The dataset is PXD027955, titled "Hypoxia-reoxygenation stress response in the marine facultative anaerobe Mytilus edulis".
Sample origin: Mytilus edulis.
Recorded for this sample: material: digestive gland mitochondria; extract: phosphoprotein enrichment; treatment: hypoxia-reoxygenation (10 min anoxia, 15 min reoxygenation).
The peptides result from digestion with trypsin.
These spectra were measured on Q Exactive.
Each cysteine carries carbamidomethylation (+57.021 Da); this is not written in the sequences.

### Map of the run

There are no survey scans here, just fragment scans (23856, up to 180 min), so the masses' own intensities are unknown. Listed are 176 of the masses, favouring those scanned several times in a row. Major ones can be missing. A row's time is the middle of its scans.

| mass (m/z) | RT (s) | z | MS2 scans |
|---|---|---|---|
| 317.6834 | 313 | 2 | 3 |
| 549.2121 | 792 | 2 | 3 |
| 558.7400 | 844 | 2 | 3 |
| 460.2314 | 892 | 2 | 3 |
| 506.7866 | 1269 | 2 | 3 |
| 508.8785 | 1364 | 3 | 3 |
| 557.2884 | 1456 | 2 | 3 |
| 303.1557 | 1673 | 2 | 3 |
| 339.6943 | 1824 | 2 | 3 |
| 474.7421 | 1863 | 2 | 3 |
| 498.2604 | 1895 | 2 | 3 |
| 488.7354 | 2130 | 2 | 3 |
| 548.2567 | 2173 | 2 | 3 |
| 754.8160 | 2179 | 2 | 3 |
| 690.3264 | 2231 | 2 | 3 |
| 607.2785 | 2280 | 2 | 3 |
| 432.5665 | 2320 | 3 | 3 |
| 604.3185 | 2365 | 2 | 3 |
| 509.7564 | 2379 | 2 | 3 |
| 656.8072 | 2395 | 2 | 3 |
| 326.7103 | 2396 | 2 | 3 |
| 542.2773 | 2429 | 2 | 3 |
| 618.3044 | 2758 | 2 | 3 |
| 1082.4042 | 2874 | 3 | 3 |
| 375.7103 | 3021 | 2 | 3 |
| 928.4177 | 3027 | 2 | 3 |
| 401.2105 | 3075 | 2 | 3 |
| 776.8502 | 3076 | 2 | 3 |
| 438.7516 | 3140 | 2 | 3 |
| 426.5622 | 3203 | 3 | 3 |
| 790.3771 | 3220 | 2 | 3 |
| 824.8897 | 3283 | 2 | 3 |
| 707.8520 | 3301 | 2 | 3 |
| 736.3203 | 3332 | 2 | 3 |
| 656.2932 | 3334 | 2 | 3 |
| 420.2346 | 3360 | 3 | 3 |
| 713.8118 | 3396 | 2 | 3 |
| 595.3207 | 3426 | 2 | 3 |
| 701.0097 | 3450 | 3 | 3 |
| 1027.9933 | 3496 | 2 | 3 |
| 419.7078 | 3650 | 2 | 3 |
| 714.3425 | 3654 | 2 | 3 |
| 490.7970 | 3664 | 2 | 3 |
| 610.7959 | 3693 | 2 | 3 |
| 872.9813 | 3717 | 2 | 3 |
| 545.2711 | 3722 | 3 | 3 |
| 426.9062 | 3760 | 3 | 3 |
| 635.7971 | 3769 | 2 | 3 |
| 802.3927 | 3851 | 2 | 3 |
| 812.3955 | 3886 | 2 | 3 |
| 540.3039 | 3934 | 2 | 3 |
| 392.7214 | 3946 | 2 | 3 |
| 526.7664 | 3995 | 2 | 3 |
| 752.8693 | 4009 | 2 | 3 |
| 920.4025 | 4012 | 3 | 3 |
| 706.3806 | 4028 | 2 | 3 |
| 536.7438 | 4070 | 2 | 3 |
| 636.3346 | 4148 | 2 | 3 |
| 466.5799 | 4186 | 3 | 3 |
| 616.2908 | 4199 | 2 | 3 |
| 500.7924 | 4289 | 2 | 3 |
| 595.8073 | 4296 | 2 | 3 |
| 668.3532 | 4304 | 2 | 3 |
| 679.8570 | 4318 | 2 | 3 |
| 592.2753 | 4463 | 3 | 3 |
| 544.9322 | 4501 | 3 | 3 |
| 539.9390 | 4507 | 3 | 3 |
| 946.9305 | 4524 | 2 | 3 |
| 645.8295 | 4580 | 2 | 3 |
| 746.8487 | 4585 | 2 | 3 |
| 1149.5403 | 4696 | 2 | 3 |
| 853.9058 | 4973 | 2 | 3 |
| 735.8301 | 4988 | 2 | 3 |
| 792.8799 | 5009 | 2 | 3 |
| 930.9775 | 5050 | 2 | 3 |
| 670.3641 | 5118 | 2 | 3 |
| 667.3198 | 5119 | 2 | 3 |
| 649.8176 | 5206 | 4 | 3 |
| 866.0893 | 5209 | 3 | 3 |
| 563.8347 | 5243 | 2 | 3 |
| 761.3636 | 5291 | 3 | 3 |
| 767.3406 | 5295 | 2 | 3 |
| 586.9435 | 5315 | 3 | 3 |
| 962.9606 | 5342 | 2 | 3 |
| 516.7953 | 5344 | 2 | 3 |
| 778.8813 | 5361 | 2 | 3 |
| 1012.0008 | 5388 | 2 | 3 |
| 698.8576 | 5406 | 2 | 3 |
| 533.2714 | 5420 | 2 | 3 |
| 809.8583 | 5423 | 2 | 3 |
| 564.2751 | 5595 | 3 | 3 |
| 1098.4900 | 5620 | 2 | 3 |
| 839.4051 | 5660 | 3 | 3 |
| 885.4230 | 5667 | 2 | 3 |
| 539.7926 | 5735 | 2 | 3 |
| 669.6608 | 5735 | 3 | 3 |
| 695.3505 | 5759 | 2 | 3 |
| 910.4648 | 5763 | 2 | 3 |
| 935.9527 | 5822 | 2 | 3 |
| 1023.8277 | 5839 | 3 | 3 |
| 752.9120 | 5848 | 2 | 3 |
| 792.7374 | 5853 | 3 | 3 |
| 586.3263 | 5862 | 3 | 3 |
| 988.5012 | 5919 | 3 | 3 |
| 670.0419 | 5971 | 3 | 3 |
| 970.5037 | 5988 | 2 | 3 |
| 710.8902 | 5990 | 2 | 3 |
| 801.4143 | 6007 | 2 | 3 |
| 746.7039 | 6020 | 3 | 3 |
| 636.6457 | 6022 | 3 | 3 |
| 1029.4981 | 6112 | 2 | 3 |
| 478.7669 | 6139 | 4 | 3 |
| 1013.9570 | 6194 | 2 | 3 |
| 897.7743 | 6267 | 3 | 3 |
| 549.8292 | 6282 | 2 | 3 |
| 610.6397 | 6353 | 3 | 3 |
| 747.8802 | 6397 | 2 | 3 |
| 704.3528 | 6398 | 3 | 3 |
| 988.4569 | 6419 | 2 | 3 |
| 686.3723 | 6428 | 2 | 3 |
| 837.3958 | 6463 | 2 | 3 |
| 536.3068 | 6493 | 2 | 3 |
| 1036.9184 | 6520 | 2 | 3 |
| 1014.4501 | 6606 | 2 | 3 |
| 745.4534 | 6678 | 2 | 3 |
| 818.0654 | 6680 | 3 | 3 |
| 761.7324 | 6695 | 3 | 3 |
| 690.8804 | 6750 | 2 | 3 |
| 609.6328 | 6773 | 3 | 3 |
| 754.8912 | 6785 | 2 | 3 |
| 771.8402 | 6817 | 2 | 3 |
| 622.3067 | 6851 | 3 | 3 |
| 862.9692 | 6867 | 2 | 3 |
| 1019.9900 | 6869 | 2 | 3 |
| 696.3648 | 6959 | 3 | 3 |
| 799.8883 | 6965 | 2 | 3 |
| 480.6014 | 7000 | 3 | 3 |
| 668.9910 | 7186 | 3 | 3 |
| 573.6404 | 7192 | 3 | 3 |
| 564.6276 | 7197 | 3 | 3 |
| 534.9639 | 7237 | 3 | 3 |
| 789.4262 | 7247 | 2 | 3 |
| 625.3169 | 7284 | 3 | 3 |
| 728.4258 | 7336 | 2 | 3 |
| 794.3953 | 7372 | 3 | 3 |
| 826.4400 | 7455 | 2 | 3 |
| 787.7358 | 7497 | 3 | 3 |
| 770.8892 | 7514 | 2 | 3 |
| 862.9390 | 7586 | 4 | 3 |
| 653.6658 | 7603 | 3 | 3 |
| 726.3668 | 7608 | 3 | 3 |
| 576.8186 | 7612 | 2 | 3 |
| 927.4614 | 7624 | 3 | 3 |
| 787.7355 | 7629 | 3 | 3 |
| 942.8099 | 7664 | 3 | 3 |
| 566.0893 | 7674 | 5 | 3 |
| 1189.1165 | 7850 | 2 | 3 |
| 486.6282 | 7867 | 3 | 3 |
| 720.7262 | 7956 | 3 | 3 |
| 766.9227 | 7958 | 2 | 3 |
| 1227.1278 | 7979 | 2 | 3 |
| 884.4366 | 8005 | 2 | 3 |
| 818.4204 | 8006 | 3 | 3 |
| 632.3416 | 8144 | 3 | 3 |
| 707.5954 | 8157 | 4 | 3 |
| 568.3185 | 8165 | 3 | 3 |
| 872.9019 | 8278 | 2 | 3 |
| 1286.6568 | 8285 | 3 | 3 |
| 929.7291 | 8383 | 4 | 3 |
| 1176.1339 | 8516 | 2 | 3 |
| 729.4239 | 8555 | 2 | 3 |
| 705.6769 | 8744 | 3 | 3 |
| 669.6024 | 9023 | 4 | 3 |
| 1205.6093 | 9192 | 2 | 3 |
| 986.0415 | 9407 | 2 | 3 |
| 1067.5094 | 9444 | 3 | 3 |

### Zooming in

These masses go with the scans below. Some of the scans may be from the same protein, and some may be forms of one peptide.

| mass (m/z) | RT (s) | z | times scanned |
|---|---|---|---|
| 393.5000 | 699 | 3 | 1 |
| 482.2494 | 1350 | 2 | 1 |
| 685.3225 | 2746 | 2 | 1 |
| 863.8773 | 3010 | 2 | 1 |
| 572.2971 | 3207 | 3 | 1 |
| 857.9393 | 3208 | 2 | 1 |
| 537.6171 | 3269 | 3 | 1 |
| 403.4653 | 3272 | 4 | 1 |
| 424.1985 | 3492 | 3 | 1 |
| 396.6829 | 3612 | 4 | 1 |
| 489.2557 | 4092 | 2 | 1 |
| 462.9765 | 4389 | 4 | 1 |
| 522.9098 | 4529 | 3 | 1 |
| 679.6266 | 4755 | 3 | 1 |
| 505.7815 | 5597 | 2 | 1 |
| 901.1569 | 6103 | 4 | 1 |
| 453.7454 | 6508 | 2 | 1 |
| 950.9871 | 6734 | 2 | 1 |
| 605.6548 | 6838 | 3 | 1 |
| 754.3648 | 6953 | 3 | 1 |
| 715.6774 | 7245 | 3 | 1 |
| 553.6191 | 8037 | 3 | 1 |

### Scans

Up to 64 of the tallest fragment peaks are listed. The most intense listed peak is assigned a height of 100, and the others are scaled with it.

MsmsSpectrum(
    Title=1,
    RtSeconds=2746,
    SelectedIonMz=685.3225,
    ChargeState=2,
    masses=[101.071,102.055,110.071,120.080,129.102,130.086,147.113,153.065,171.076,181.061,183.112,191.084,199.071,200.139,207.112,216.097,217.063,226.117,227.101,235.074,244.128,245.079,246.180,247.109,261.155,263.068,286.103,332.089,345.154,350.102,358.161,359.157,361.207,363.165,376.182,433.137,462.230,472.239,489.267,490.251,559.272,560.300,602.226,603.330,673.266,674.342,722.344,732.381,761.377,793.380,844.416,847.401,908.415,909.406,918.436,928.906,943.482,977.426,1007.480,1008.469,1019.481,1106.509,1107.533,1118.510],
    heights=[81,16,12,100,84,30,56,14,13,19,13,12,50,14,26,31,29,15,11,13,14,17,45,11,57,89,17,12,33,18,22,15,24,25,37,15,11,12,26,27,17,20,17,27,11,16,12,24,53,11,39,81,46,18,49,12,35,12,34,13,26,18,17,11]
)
Peptide: FSQVM(+15.99)SNALDNK
How sure: 99%
Assignments: y1 147.113; y2 261.155; y3 376.182; y4 489.267; y5 560.300; y6 674.342; y7 761.377; y8 908.415; y9 1007.480; b3 363.165; b4 462.230; y1-H2O 129.102; y1-NH3 130.086; y2-NH3 244.128; y3-NH3 359.157; y4-NH3 472.239; y8-CH4SO 844.416; y9-CH4SO 943.482; y10-NH3 1118.510; y10-H2O++ 559.272; b3-H2O 345.154; b9-NH3 977.426; a2 207.112; immonium Q 101.071; immonium F 120.080

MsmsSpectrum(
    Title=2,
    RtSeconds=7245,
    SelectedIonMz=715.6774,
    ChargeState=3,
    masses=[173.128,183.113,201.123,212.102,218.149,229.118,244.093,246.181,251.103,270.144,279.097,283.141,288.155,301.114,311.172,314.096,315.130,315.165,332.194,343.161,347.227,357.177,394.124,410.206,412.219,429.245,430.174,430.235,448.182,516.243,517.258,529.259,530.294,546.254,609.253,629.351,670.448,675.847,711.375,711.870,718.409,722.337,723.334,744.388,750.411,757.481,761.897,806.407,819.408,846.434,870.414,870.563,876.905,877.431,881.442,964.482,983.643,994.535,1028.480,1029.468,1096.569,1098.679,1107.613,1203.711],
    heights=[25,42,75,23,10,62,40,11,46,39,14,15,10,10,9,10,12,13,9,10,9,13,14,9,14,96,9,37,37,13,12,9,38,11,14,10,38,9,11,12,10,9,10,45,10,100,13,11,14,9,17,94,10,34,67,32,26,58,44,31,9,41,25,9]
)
Peptide: LDYDDTANELLHDVTPNAK isolated at M+1
How sure: 99%
Assignments: y2 218.149; y3 332.194; y4 429.245; y5 530.294; y6 629.351; y7 744.388; y8 881.442; y9 994.535; y10 1107.613; y12++ 675.847; y13++ 711.375; y14++ 761.897; y15++ 819.408; b2 229.118; y3-NH3 315.165; y4-NH3 412.219; a2 201.123; int PNA 283.141; int ANE 315.130; int NEL 357.177; int DYD 394.124

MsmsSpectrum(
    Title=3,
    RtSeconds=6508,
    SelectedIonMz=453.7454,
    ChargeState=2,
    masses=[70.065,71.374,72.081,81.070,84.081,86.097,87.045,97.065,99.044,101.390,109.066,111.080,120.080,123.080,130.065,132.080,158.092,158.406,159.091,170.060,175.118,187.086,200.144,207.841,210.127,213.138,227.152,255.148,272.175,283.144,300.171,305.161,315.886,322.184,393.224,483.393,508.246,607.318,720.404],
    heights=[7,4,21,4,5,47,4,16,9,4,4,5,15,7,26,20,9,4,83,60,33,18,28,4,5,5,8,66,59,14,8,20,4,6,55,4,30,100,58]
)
Peptide: WLVDAFR
How sure: 99%
Assignments: y1 175.118; y2 322.184; y3 393.224; y4 508.246; y5 607.318; y6 720.404; b2 300.171; y1-NH3 158.092; y2-NH3 305.161; a2 272.175; immonium V 72.081; immonium L/I 86.097; immonium F 120.080; immonium W 159.091

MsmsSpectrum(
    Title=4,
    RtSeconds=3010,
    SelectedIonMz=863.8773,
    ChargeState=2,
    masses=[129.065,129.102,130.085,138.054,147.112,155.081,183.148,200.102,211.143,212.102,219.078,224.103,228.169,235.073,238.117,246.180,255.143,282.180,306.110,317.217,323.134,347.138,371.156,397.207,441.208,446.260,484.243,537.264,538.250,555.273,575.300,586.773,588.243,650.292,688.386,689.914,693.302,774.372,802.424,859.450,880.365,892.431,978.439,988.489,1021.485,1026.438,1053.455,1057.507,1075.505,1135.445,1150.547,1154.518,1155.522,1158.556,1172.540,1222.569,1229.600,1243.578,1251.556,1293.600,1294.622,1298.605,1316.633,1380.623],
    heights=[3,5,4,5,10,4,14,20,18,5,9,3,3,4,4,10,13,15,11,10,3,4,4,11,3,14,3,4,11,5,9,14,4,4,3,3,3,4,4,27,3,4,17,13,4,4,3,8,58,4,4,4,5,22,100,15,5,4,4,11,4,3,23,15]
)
Peptide: GAAM(+15.99)SAM(+15.99)SEGNLEEAVK
How sure: 90%
Assignments: y1 147.112; y2 246.180; y3 317.217; y4 446.260; y5 575.300; y6 688.386; y7 802.424; y8 859.450; y9 988.489; y11 1222.569; y12 1293.600; y13 1380.623; b2 129.065; b3 200.102; b4 347.138; y1-H2O 129.102; y1-NH3 130.085; y2-H2O 228.169; y10-H2O 1057.507; y11-CH4SO 1158.556; y12-CH4SO 1229.600; y13-CH4SO 1316.633; b6-CH4SO 441.208; b7-CH4SO 588.243; b12-NH3 1135.445; int AM(+15.99)S 306.110

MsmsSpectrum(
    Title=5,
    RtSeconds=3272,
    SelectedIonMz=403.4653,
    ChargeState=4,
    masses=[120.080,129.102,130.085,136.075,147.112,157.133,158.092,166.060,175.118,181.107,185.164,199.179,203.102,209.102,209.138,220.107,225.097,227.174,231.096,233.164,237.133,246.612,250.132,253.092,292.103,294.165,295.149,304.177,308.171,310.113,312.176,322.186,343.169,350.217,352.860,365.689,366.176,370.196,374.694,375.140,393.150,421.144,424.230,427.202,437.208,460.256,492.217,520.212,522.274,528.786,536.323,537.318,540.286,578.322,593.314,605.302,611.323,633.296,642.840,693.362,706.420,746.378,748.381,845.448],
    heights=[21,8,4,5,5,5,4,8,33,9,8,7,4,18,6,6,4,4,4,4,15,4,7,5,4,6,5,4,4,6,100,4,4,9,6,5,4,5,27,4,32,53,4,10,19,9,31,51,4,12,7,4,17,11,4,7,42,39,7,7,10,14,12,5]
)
Peptide: EGDHVLLVHAIDHR
How sure: 99%
Assignments: y1 175.118; y2 312.176; y3 427.202; y4 540.286; y5 611.323; y6 748.381; y6++ 374.694; y6+++ 250.132; y7++ 424.230; y1-NH3 158.092; y2-H2O 294.165; y2-NH3 295.149; y4-H2O 522.274; y5-H2O 593.314; y6-H2O++ 365.689; b4-H2O 421.144; b5-H2O 520.212; b6-H2O 633.296; b7-H2O 746.378; b8-H2O 845.448; int HA-CO 181.107; int LL-CO 199.179; int HA 209.102; int HV-CO 209.138; int DH-CO 225.097; int LL 227.174; int HV 237.133; int DH 253.092; int VHA 308.171; int GDH 310.113; int HAI 322.186; int HVL 350.217; int IDH 366.176

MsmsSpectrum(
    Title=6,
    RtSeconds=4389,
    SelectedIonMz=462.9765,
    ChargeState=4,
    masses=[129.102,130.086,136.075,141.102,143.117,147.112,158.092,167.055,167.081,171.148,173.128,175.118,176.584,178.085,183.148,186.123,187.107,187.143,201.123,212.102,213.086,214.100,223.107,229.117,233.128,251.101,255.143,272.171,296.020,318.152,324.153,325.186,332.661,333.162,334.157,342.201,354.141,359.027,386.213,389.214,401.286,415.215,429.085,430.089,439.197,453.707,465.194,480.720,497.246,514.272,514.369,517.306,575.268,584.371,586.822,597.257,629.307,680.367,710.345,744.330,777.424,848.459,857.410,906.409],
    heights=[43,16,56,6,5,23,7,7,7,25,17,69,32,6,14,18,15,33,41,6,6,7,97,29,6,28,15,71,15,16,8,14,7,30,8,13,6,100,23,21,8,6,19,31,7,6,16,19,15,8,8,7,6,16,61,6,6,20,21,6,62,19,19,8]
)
Peptide: SYLDKTHDFIDQNPR
How sure: 99%
Assignments: y1 175.118; y2 272.171; y3 386.213; y4 514.272; b2 251.101; b8++ 480.720; y1-NH3 158.092; y2-NH3 255.143; y4-NH3 497.246; a2 223.107; int THD 354.141; immonium Y 136.075

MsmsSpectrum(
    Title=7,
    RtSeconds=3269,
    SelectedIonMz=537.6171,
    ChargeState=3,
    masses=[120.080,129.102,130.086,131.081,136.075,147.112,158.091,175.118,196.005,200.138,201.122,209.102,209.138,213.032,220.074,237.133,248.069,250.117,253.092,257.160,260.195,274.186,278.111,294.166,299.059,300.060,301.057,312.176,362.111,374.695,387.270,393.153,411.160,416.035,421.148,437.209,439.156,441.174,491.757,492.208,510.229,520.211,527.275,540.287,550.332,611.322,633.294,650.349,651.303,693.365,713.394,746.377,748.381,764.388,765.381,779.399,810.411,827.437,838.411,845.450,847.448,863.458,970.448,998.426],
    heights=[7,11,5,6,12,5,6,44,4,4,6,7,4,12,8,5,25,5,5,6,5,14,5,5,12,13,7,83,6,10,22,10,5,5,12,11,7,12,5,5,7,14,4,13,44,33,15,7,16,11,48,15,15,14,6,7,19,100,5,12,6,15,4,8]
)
The same neutral mass as scan 5, at another charge and at about the same time. The peaks in common include that scan's y1, y2, y4, y5, y6 and y6++.
Peptide: EGDHVLLVHAIDHR
How sure: 99%
Assignments: y1 175.118; y2 312.176; y4 540.287; y5 611.322; y6 748.381; y6++ 374.695; y7 847.448; b4 439.156; b6 651.303; b7 764.388; b8 863.458; y1-NH3 158.091; y2-H2O 294.166; b4-H2O 421.148; b5-H2O 520.211; b6-H2O 633.294; b7-H2O 746.377; b8-H2O 845.450; b9-H2O++ 491.757; b10-H2O++ 527.275; a4 411.160; int HAID 437.209
Probably co-isolated: SCNYYIVR, 2+, precursor 537.75. Ions: b2 248.069; y2 274.186; b3 362.111; y3 387.270; y4 550.332; y5 713.394; y6 827.437

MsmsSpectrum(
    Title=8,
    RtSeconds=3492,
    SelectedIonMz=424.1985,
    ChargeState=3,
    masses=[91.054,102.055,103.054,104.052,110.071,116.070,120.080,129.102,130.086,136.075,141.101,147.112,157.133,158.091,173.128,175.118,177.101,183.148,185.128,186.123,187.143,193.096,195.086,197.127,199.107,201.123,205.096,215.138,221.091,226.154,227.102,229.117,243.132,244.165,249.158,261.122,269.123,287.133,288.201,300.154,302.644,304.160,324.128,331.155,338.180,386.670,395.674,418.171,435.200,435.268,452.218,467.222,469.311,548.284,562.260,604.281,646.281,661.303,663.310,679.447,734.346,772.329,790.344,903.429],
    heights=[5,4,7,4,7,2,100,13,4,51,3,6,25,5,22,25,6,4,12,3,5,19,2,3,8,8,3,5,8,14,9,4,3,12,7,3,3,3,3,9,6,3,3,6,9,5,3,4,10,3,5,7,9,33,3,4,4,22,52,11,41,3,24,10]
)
Peptide: FGYLEGHEYR
How sure: 99%
Assignments: y1 175.118; y2 338.180; y3 467.222; y4 604.281; y4++ 302.644; y5 661.303; y5++ 331.155; y6 790.344; y6++ 395.674; y7 903.429; y7++ 452.218; y9++ 562.260; b2 205.096; y1-NH3 158.091; y6-H2O 772.329; y6-H2O++ 386.670; a2 177.101; int GY-CO 193.096; int GH 195.086; int LE-CO 215.138; int GY 221.091; int LE 243.132; int LEG 300.154; int EGH 324.128; immonium E 102.055; immonium H 110.071; immonium F 120.080; immonium Y 136.075

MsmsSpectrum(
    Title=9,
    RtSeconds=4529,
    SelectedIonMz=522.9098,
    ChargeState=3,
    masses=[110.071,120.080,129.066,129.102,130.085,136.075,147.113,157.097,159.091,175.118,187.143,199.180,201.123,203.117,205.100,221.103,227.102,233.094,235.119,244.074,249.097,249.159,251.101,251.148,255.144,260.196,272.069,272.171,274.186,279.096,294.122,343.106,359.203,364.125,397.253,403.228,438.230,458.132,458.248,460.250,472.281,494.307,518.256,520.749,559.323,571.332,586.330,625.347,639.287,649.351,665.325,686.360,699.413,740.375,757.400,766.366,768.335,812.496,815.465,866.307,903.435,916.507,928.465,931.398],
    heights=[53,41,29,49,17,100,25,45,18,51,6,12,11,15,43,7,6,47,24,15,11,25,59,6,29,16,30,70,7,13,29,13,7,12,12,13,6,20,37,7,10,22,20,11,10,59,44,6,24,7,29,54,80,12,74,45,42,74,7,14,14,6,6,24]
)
Peptide: NPWEHYDMPHLK
How sure: 99%
Assignments: y1 147.113; y2 260.196; y3 397.253; y4 494.307; y5 625.347; y6 740.375; y7 903.435; y8++ 520.749; y1-H2O 129.102; y1-NH3 130.085; immonium H 110.071; immonium Y 136.075; immonium W 159.091

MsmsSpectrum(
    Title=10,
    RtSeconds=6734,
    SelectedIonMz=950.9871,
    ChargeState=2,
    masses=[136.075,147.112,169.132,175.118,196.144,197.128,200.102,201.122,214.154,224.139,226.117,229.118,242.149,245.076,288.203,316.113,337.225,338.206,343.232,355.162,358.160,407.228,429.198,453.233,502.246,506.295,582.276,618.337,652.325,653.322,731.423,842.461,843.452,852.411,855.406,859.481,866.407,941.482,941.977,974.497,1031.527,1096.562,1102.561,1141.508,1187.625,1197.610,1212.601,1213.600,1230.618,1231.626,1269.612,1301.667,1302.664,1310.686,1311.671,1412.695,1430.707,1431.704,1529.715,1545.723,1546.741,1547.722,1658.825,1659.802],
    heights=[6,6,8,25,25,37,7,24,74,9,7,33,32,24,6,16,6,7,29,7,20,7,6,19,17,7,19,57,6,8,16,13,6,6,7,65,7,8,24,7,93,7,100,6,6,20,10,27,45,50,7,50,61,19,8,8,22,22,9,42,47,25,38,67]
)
Peptide: QILDEAQAGDQIGCLLR isolated at M+1
How sure: 90%
Assignments: y1 175.118; y2 288.203; y5 618.337; y6 731.423; y7 859.481; y8 974.497; y9 1031.527; y10 1102.561; y11 1230.618; y12 1301.667; y13 1430.707; y14 1545.723; y15 1658.825; b2 242.149; y7-NH3 842.461; y11-H2O 1212.601; y11-NH3 1213.600; y13-H2O 1412.695; b2-H2O 224.139; b3-H2O 337.225; b3-NH3 338.206; b4-NH3 453.233; b5-NH3 582.276; b6-H2O 652.325; b6-NH3 653.322; b8-NH3 852.411; a2 214.154; precursor-H2O++ 941.482; precursor-NH3++ 941.977; int AQ 200.102; int LD-CO 201.122; int LD 229.118; int DE 245.076; int DEA 316.113; int LDE 358.160; int LDEA 429.198; y11 M+1 1231.626; y12 M+1 1302.664; y13 M+1 1431.704

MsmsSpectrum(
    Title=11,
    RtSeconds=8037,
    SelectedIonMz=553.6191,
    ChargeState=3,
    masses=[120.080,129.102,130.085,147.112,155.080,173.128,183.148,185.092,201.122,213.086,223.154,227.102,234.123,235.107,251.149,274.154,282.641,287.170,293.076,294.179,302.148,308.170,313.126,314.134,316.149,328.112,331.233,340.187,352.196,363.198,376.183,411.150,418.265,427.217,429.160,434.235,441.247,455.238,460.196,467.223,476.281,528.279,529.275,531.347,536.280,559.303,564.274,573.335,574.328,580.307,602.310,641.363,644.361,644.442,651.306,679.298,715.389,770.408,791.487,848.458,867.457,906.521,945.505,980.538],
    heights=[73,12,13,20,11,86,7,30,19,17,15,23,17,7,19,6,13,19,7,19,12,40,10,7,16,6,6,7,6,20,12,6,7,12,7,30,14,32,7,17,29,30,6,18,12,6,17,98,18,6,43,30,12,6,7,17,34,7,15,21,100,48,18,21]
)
Peptide: DPDTIHLPELSFFK
How sure: 99%
Assignments: y1 147.112; y2 294.179; y3 441.247; y4 528.279; y5 641.363; y6 770.408; y7 867.457; y7++ 434.235; y8 980.538; y9++ 559.303; b2 213.086; b3 328.112; b4 429.160; b6 679.298; y1-H2O 129.102; y1-NH3 130.085; b4-H2O 411.150; a2 185.092; a6 651.306; int PDT 314.134; int LPE 340.187; int TIH 352.196; int PDTI 427.217; int DTIH 467.223; int PDTIH 564.274; immonium F 120.080

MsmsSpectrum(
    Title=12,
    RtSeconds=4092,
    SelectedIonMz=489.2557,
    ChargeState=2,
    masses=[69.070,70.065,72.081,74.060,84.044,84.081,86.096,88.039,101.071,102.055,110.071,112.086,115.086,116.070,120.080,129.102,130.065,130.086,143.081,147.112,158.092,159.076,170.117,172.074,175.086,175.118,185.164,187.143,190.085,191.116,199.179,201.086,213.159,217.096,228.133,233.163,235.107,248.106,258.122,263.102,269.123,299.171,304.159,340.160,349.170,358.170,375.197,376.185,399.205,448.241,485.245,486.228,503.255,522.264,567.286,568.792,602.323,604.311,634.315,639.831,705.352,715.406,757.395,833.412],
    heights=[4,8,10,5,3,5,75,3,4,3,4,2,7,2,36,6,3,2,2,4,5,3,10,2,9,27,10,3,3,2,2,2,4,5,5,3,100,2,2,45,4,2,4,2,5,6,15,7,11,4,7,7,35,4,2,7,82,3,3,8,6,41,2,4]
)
Peptide: TGIAWVSDK isolated at M+1
How sure: 70%
Next best: other, probability 30%
Assignments: y1 147.112; y3 349.170; y4 448.241; y5 634.315; y6 705.352; b2 159.076; y1-H2O 129.102; y1-NH3 130.086; a1 74.060; immonium V 72.081; immonium K-NH3 84.081; immonium L/I 86.096; immonium D 88.039

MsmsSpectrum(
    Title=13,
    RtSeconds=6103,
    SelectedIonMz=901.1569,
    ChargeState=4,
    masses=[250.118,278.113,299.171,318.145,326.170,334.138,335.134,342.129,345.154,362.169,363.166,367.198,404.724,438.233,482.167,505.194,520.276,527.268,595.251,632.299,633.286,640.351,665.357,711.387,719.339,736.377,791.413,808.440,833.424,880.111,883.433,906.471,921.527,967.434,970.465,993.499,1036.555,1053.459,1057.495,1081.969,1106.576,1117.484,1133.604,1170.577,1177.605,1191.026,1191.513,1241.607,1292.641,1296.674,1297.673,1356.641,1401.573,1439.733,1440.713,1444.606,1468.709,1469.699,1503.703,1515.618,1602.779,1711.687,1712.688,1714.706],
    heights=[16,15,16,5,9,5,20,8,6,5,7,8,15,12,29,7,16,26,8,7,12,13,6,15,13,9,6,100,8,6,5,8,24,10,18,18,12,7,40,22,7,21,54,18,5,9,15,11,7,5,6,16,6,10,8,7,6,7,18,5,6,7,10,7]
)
Peptide: NYGM(+15.99)IPEDYKPM(+15.99)ANDGTGFGDYPDLPAIGAHSR
How sure: 90%
Assignments: y5 527.268; y6 640.351; y7 711.387; y8 808.440; y8++ 404.724; y9 921.527; y10 1036.555; y11 1133.604; y12 1296.674; y14 1468.709; b2 278.113; b3 335.134; b4 482.167; b5 595.251; y8-NH3 791.413; a2 250.118; int GM(+15.99)I 318.145; int PDL 326.170; int PED 342.129; int GTGF 363.166; int PEDY 505.194; int PEDYK 633.286; y12 M+1 1297.673

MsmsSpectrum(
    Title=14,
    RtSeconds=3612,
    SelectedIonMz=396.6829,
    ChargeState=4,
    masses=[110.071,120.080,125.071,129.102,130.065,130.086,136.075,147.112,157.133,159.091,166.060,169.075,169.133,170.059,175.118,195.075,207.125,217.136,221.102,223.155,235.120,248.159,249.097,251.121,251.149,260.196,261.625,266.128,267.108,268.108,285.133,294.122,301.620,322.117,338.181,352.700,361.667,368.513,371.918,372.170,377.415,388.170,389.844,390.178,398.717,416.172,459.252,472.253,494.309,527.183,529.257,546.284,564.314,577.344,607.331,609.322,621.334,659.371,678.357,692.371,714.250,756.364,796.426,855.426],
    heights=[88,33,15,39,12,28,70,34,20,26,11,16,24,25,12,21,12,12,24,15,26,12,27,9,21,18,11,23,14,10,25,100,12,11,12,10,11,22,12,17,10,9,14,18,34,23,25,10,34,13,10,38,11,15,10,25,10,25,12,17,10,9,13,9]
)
Peptide: NPWEHYDM(+15.99)PHLK isolated at M+1
How sure: 55%
Next best: other, probability 45%
Assignments: y1 147.112; y2 260.196; y4 494.309; y6 756.364; y1-H2O 129.102; y1-NH3 130.086; y5-CH4SO 577.344; y6-CH4SO 692.371; b2-NH3 195.075; immonium H 110.071; immonium Y 136.075; immonium W 159.091

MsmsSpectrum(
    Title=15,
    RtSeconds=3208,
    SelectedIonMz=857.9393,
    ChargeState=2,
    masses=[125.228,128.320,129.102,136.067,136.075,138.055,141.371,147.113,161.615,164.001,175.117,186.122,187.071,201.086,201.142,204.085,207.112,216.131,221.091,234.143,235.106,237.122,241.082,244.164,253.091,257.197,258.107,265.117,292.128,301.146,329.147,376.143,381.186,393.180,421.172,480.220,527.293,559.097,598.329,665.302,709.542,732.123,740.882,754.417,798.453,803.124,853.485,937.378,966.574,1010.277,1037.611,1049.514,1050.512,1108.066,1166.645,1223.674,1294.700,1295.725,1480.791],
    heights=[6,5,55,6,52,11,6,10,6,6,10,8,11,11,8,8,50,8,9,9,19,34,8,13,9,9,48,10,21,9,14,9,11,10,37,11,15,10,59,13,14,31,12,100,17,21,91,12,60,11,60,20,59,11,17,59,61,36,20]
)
Peptide: AYGEAGEAIVGVAHDKK
How sure: 99%
Assignments: y1 147.113; y4 527.293; y5 598.329; y7 754.417; y8 853.485; y9 966.574; y10 1037.611; y11 1166.645; y12 1223.674; y13 1294.700; y15 1480.791; y15++ 740.882; b2 235.106; b3 292.128; b4 421.172; y1-H2O 129.102; y2-H2O 257.197; a2 207.112; int GE 187.071; int EA 201.086; int YG 221.091; int HD 253.091; int GEA 258.107; int AGEA 329.147; int HDK 381.186; immonium Y 136.075

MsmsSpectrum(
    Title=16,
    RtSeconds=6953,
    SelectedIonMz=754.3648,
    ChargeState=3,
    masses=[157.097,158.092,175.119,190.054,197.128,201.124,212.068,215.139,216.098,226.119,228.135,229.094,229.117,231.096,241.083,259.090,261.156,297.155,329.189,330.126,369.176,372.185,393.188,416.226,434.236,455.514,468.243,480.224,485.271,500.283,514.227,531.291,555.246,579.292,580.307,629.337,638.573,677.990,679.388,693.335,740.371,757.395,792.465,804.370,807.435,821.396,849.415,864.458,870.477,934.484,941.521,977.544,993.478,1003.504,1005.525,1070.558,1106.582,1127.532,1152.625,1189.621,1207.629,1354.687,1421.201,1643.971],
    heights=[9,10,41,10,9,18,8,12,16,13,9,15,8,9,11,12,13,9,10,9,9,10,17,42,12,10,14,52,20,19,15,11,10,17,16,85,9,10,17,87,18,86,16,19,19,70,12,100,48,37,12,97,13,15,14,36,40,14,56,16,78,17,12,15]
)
Peptide: GVTNIGNNDIEEALQNVSM(+15.99)AR
How sure: 99%
Assignments: y1 175.119; y3 393.188; y4 480.224; y5 579.292; y6 693.335; y7 821.396; y8 934.484; y9 1005.525; b2 157.097; b4 372.185; b5 485.271; b11 1127.532; y1-NH3 158.092; y4-CH4SO 416.226; y6-CH4SO 629.337; y7-CH4SO 757.395; y7-NH3 804.370; y8-CH4SO 870.477; y9-CH4SO 941.521; y10-CH4SO 1070.558; y18-H2O++ 993.478; b5-NH3 468.243

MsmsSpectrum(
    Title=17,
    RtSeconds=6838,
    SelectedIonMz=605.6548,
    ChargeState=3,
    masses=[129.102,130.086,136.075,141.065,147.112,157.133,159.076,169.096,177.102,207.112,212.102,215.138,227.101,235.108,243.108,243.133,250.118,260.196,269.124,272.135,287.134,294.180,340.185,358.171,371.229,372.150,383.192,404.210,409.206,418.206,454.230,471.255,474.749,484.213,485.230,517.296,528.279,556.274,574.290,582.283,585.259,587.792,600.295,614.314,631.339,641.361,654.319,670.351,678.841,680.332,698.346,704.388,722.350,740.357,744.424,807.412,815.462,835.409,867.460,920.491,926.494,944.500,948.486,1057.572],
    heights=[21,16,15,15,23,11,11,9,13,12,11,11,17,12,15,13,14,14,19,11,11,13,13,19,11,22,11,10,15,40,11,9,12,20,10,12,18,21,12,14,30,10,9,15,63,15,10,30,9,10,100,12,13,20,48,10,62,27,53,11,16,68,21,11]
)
Relative to scan 11, this peptide measures about 156.11 Da heavier. Shared peaks include scan 11's y1, y2, y4, y5 and y7. Shifted by that mass: scan 11's b3 to 484.213 (b4 here), b4 to 585.259 (b5 here), b6 to 835.409 (b7 here).
Peptide: RDPDTIHLPELSFFK
How sure: 99%
Assignments: y1 147.112; y2 294.180; y4 528.279; y5 641.361; y7 867.460; b2 272.135; b4 484.213; b5 585.259; b6 698.346; b7 835.409; b7++ 418.206; b8 948.486; b8++ 474.749; b10++ 587.792; y1-H2O 129.102; y1-NH3 130.086; b6-H2O 680.332; b7-H2O++ 409.206; b12-H2O++ 678.841; a6 670.351; a7 807.412; a8 920.491; int LPE 340.185; int PELSF 574.290
Probably co-isolated: GTQALEGTIEAINQEIK, 3+, precursor 605.65. Ions: b2 159.076; y2 260.196; b3 287.134; b4 358.171; b5 471.255; y4 517.296; b6 600.295; y5 631.339; y6 744.424; y7 815.462; y8 944.500

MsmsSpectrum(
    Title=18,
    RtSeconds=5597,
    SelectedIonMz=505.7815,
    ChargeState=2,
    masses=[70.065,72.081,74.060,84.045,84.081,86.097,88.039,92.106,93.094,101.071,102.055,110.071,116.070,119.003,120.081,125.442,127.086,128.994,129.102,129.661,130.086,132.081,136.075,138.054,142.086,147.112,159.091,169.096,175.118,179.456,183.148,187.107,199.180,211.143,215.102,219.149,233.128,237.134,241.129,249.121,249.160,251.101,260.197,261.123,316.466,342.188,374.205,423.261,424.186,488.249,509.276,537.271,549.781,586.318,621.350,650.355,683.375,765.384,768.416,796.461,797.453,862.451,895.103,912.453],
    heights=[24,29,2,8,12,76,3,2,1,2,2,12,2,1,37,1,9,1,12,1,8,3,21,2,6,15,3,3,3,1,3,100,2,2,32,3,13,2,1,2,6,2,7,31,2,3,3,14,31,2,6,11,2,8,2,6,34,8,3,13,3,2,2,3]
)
Peptide: DVLPYYLK
How sure: 99%
Assignments: y1 147.112; y2 260.197; y3 423.261; y4 586.318; y5 683.375; y5++ 342.188; y6 796.461; b2 215.102; y1-H2O 129.102; y1-NH3 130.086; a1 88.039; a2 187.107; int LP-CO 183.148; int LP 211.143; int PY-CO 233.128; int PY 261.123; int LPY 374.205; int PYY 424.186; int LPYY 537.271; immonium P 70.065; immonium V 72.081; immonium K-NH3 84.081; immonium L/I 86.097; immonium Y 136.075

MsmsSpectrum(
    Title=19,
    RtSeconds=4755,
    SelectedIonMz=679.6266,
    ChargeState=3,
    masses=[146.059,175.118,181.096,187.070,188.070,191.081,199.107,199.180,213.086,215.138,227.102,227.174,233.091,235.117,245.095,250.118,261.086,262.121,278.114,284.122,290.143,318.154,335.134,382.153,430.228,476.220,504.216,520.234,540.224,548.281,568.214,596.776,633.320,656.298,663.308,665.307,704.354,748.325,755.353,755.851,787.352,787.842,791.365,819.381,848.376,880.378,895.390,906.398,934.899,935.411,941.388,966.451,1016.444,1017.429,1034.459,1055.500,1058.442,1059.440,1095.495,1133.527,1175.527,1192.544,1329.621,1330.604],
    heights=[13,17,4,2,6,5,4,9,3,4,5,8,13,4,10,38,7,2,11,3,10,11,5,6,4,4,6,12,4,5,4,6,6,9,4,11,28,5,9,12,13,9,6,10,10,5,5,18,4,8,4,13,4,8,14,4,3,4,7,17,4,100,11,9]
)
Peptide: NYGEPM(+15.99)HPEFDALTEDR
How sure: 99%
Assignments: y1 175.118; y2 290.143; y4 520.234; y5 633.320; y6 704.354; y7 819.381; y8 966.451; y9 1095.495; y10 1192.544; y10++ 596.776; y11++ 665.307; y13++ 787.352; y15++ 880.378; b2 278.114; b3 335.134; y10-NH3 1175.527; y11-H2O++ 656.298; y13-CH4SO++ 755.353; y15-CH4SO++ 848.376; b2-NH3 261.086; a2 250.118; int GE 187.070; int EP-CO 199.107; int LT 215.138; int EP 227.102; int HP 235.117; int PM(+15.99) 245.095; int GEP 284.122; int PM(+15.99)H 382.153; y13-CH4SO++ M+1 755.851

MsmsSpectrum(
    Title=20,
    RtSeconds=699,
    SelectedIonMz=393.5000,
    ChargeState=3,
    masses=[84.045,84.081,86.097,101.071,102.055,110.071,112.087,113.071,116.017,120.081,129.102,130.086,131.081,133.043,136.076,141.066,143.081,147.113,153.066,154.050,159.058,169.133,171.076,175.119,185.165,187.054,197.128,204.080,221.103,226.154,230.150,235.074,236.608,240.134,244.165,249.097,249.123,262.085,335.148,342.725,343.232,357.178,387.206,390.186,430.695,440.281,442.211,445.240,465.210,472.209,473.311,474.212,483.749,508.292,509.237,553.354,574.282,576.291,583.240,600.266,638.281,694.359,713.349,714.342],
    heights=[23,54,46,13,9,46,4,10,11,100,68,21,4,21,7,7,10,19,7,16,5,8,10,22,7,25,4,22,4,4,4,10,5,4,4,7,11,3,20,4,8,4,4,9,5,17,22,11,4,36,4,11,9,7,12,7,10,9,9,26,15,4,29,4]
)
Peptide: CASM(+15.99)LQHCR
How sure: 99%
Assignments: y1 175.119; y2 335.148; y3 472.209; y3++ 236.608; y4 600.266; y5 713.349; y5++ 357.178; y6++ 430.695; y7++ 474.212; y4-NH3 583.240; y7-CH4SO++ 442.211; y7-H2O++ 465.210; a1 133.043; a2 204.080; immonium Q-NH3 84.045; immonium L/I 86.097; immonium Q 101.071; immonium H 110.071; immonium R-NH3 112.087

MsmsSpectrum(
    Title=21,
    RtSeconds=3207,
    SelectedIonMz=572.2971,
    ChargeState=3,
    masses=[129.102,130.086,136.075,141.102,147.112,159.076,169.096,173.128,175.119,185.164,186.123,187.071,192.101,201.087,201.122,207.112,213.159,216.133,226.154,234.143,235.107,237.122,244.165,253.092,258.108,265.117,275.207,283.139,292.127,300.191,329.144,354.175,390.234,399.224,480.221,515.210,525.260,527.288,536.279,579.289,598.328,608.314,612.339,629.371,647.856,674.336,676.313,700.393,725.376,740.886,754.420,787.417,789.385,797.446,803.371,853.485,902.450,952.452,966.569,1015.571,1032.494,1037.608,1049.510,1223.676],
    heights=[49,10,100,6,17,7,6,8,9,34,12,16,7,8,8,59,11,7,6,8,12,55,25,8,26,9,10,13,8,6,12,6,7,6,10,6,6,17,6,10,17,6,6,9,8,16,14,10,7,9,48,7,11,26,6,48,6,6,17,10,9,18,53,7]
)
The same neutral mass as scan 15, at another charge and at about the same time. The peaks in common include scan 15's y4, y5, y7, y8, y9, y10, y12 and y15++.
Peptide: AYGEAGEAIVGVAHDKK
How sure: 99%
Assignments: y1 147.112; y2 275.207; y3 390.234; y4 527.288; y5 598.328; y7 754.420; y8 853.485; y9 966.569; y10 1037.608; y12 1223.676; y12++ 612.339; y13++ 647.856; y15++ 740.886; b2 235.107; b3 292.127; y1-H2O 129.102; y1-NH3 130.086; a2 207.112; int GE-CO 159.076; int IV-CO 185.164; int GE 187.071; int EA 201.087; int IV 213.159; int HD 253.092; int GEA 258.108; int AGEA 329.144; immonium Y 136.075
Probably co-isolated: ISSKEEIEPAANSLPK, 3+, precursor 571.64. Ions: b2 201.122; y2 244.165; b6 674.336; y7 700.393; b7 787.417; y8 797.446

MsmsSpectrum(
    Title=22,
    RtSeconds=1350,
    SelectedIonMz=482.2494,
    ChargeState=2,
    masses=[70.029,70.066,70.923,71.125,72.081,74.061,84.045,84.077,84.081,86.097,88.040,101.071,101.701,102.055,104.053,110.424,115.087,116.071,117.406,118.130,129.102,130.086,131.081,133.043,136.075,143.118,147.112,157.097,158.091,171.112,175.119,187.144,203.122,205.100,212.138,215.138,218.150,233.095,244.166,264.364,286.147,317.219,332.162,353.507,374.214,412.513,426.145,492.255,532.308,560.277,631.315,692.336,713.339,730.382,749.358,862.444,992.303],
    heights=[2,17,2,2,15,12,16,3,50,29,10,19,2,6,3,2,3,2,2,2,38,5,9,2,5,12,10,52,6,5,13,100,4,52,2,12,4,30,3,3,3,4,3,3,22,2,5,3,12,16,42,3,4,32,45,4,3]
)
Peptide: TLGCGASVAK
How sure: 99%
Assignments: y1 147.112; y2 218.150; y3 317.219; y6 532.308; y7 692.336; y8 749.358; y9 862.444; b2 215.138; y1-H2O 129.102; y1-NH3 130.086; a1 74.061; a2 187.144; a3 244.166; immonium V 72.081; immonium K-NH3 84.081; immonium L/I 86.097; immonium C(cam) 133.043

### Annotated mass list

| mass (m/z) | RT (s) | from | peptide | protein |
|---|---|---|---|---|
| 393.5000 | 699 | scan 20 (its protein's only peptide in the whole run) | CASM(+15.99)LQHCR | Uncharacterized protein (A0A8S3RHA1) (rests on one peptide) |
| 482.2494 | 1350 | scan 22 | TLGCGASVAK | Tetraspanin (A0A8S3TW53) |
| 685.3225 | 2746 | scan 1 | FSQVM(+15.99)SNALDNK | Small ribosomal subunit protein uS13 (A0A8S3R3R3) |
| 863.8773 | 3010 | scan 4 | GAAM(+15.99)SAM(+15.99)SEGNLEEAVK | ST13 (A0A8S3RF16) |
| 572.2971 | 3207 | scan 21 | AYGEAGEAIVGVAHDKK | UspA domain-containing protein (A0A8S3TEA9) |
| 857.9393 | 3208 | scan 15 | AYGEAGEAIVGVAHDKK | UspA domain-containing protein (A0A8S3TEA9) |
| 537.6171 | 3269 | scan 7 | EGDHVLLVHAIDHR | UspA domain-containing protein (A0A8S3TEA9) |
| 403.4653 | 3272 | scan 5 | EGDHVLLVHAIDHR | UspA domain-containing protein (A0A8S3TEA9) |
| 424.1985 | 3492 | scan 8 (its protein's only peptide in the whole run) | FGYLEGHEYR | Non-lysosomal glucosylceramidase (A0A8S3Q1Q2) (rests on one peptide) |
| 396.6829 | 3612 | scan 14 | NPWEHYDM(+15.99)PHLK isolated at M+1 (uncertain) | NDUFB8 (A0A8S3USR0), if the peptide is right |
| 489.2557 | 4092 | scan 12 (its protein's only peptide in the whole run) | TGIAWVSDK isolated at M+1 (uncertain) | Cell cycle control protein 50A,CDC50 family protein chat-1,ALA-interacting subunit 3,Cell cycle control protein 50B,Cell cycle control protein 50C,ALA-interacting subunit 1 (A0A8S3VNC4), if the peptide is right (rests on one peptide) |
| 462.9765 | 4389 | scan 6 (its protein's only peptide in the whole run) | SYLDKTHDFIDQNPR | TNase-like domain-containing protein (A0A8S3S1L0) (rests on one peptide) |
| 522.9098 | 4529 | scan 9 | NPWEHYDMPHLK | NDUFB8 (A0A8S3USR0) |
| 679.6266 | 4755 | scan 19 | NYGEPM(+15.99)HPEFDALTEDR | NDUFB8 (A0A8S3USR0) |
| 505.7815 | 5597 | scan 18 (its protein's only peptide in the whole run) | DVLPYYLK | a variant or close relative of Glucose-methanol-choline oxidoreductase N-terminal domain-containing protein (A0A8S3SV29) (rests on one peptide) |
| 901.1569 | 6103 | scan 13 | NYGM(+15.99)IPEDYKPM(+15.99)ANDGTGFGDYPDLPAIGAHSR | NDUFB8 (A0A8S3USR0) |
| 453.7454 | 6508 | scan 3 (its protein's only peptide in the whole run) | WLVDAFR | COR domain-containing protein (A0A8S3UST5) (rests on one peptide) |
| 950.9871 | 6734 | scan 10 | QILDEAQAGDQIGCLLR isolated at M+1 | Elongation factor Tu, mitochondrial (A0A8S3QDV1) |
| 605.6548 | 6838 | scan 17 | RDPDTIHLPELSFFK | ST13 (A0A8S3RF16) |
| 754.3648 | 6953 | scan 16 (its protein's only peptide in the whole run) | GVTNIGNNDIEEALQNVSM(+15.99)AR | DAGL (A0A8S3Q2L2) (rests on one peptide) |
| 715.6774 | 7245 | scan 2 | LDYDDTANELLHDVTPNAK isolated at M+1 | ST13 (A0A8S3RF16) |
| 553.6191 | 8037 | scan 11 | DPDTIHLPELSFFK | ST13 (A0A8S3RF16) |

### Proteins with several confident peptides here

- Scans 2, 4, 11 and 17: 4 peptides of ST13 (MEDL_22120, A0A8S3RF16). These scans cover residues 18-32, 120-136 and 212-230 of its 401 residues.
- Scans 5, 7, 15 and 21: 2 peptides of UspA domain-containing protein (MEDL_40570, A0A8S3TEA9). These scans cover residues 36-49 and 101-117 of its 157 residues.
- Scans 9, 13 and 19: 3 peptides of NDUFB8 (MEDL_59024, A0A8S3USR0). These scans cover residues 57-101 and 103-119 of its 193 residues. Scan 14 may belong here too.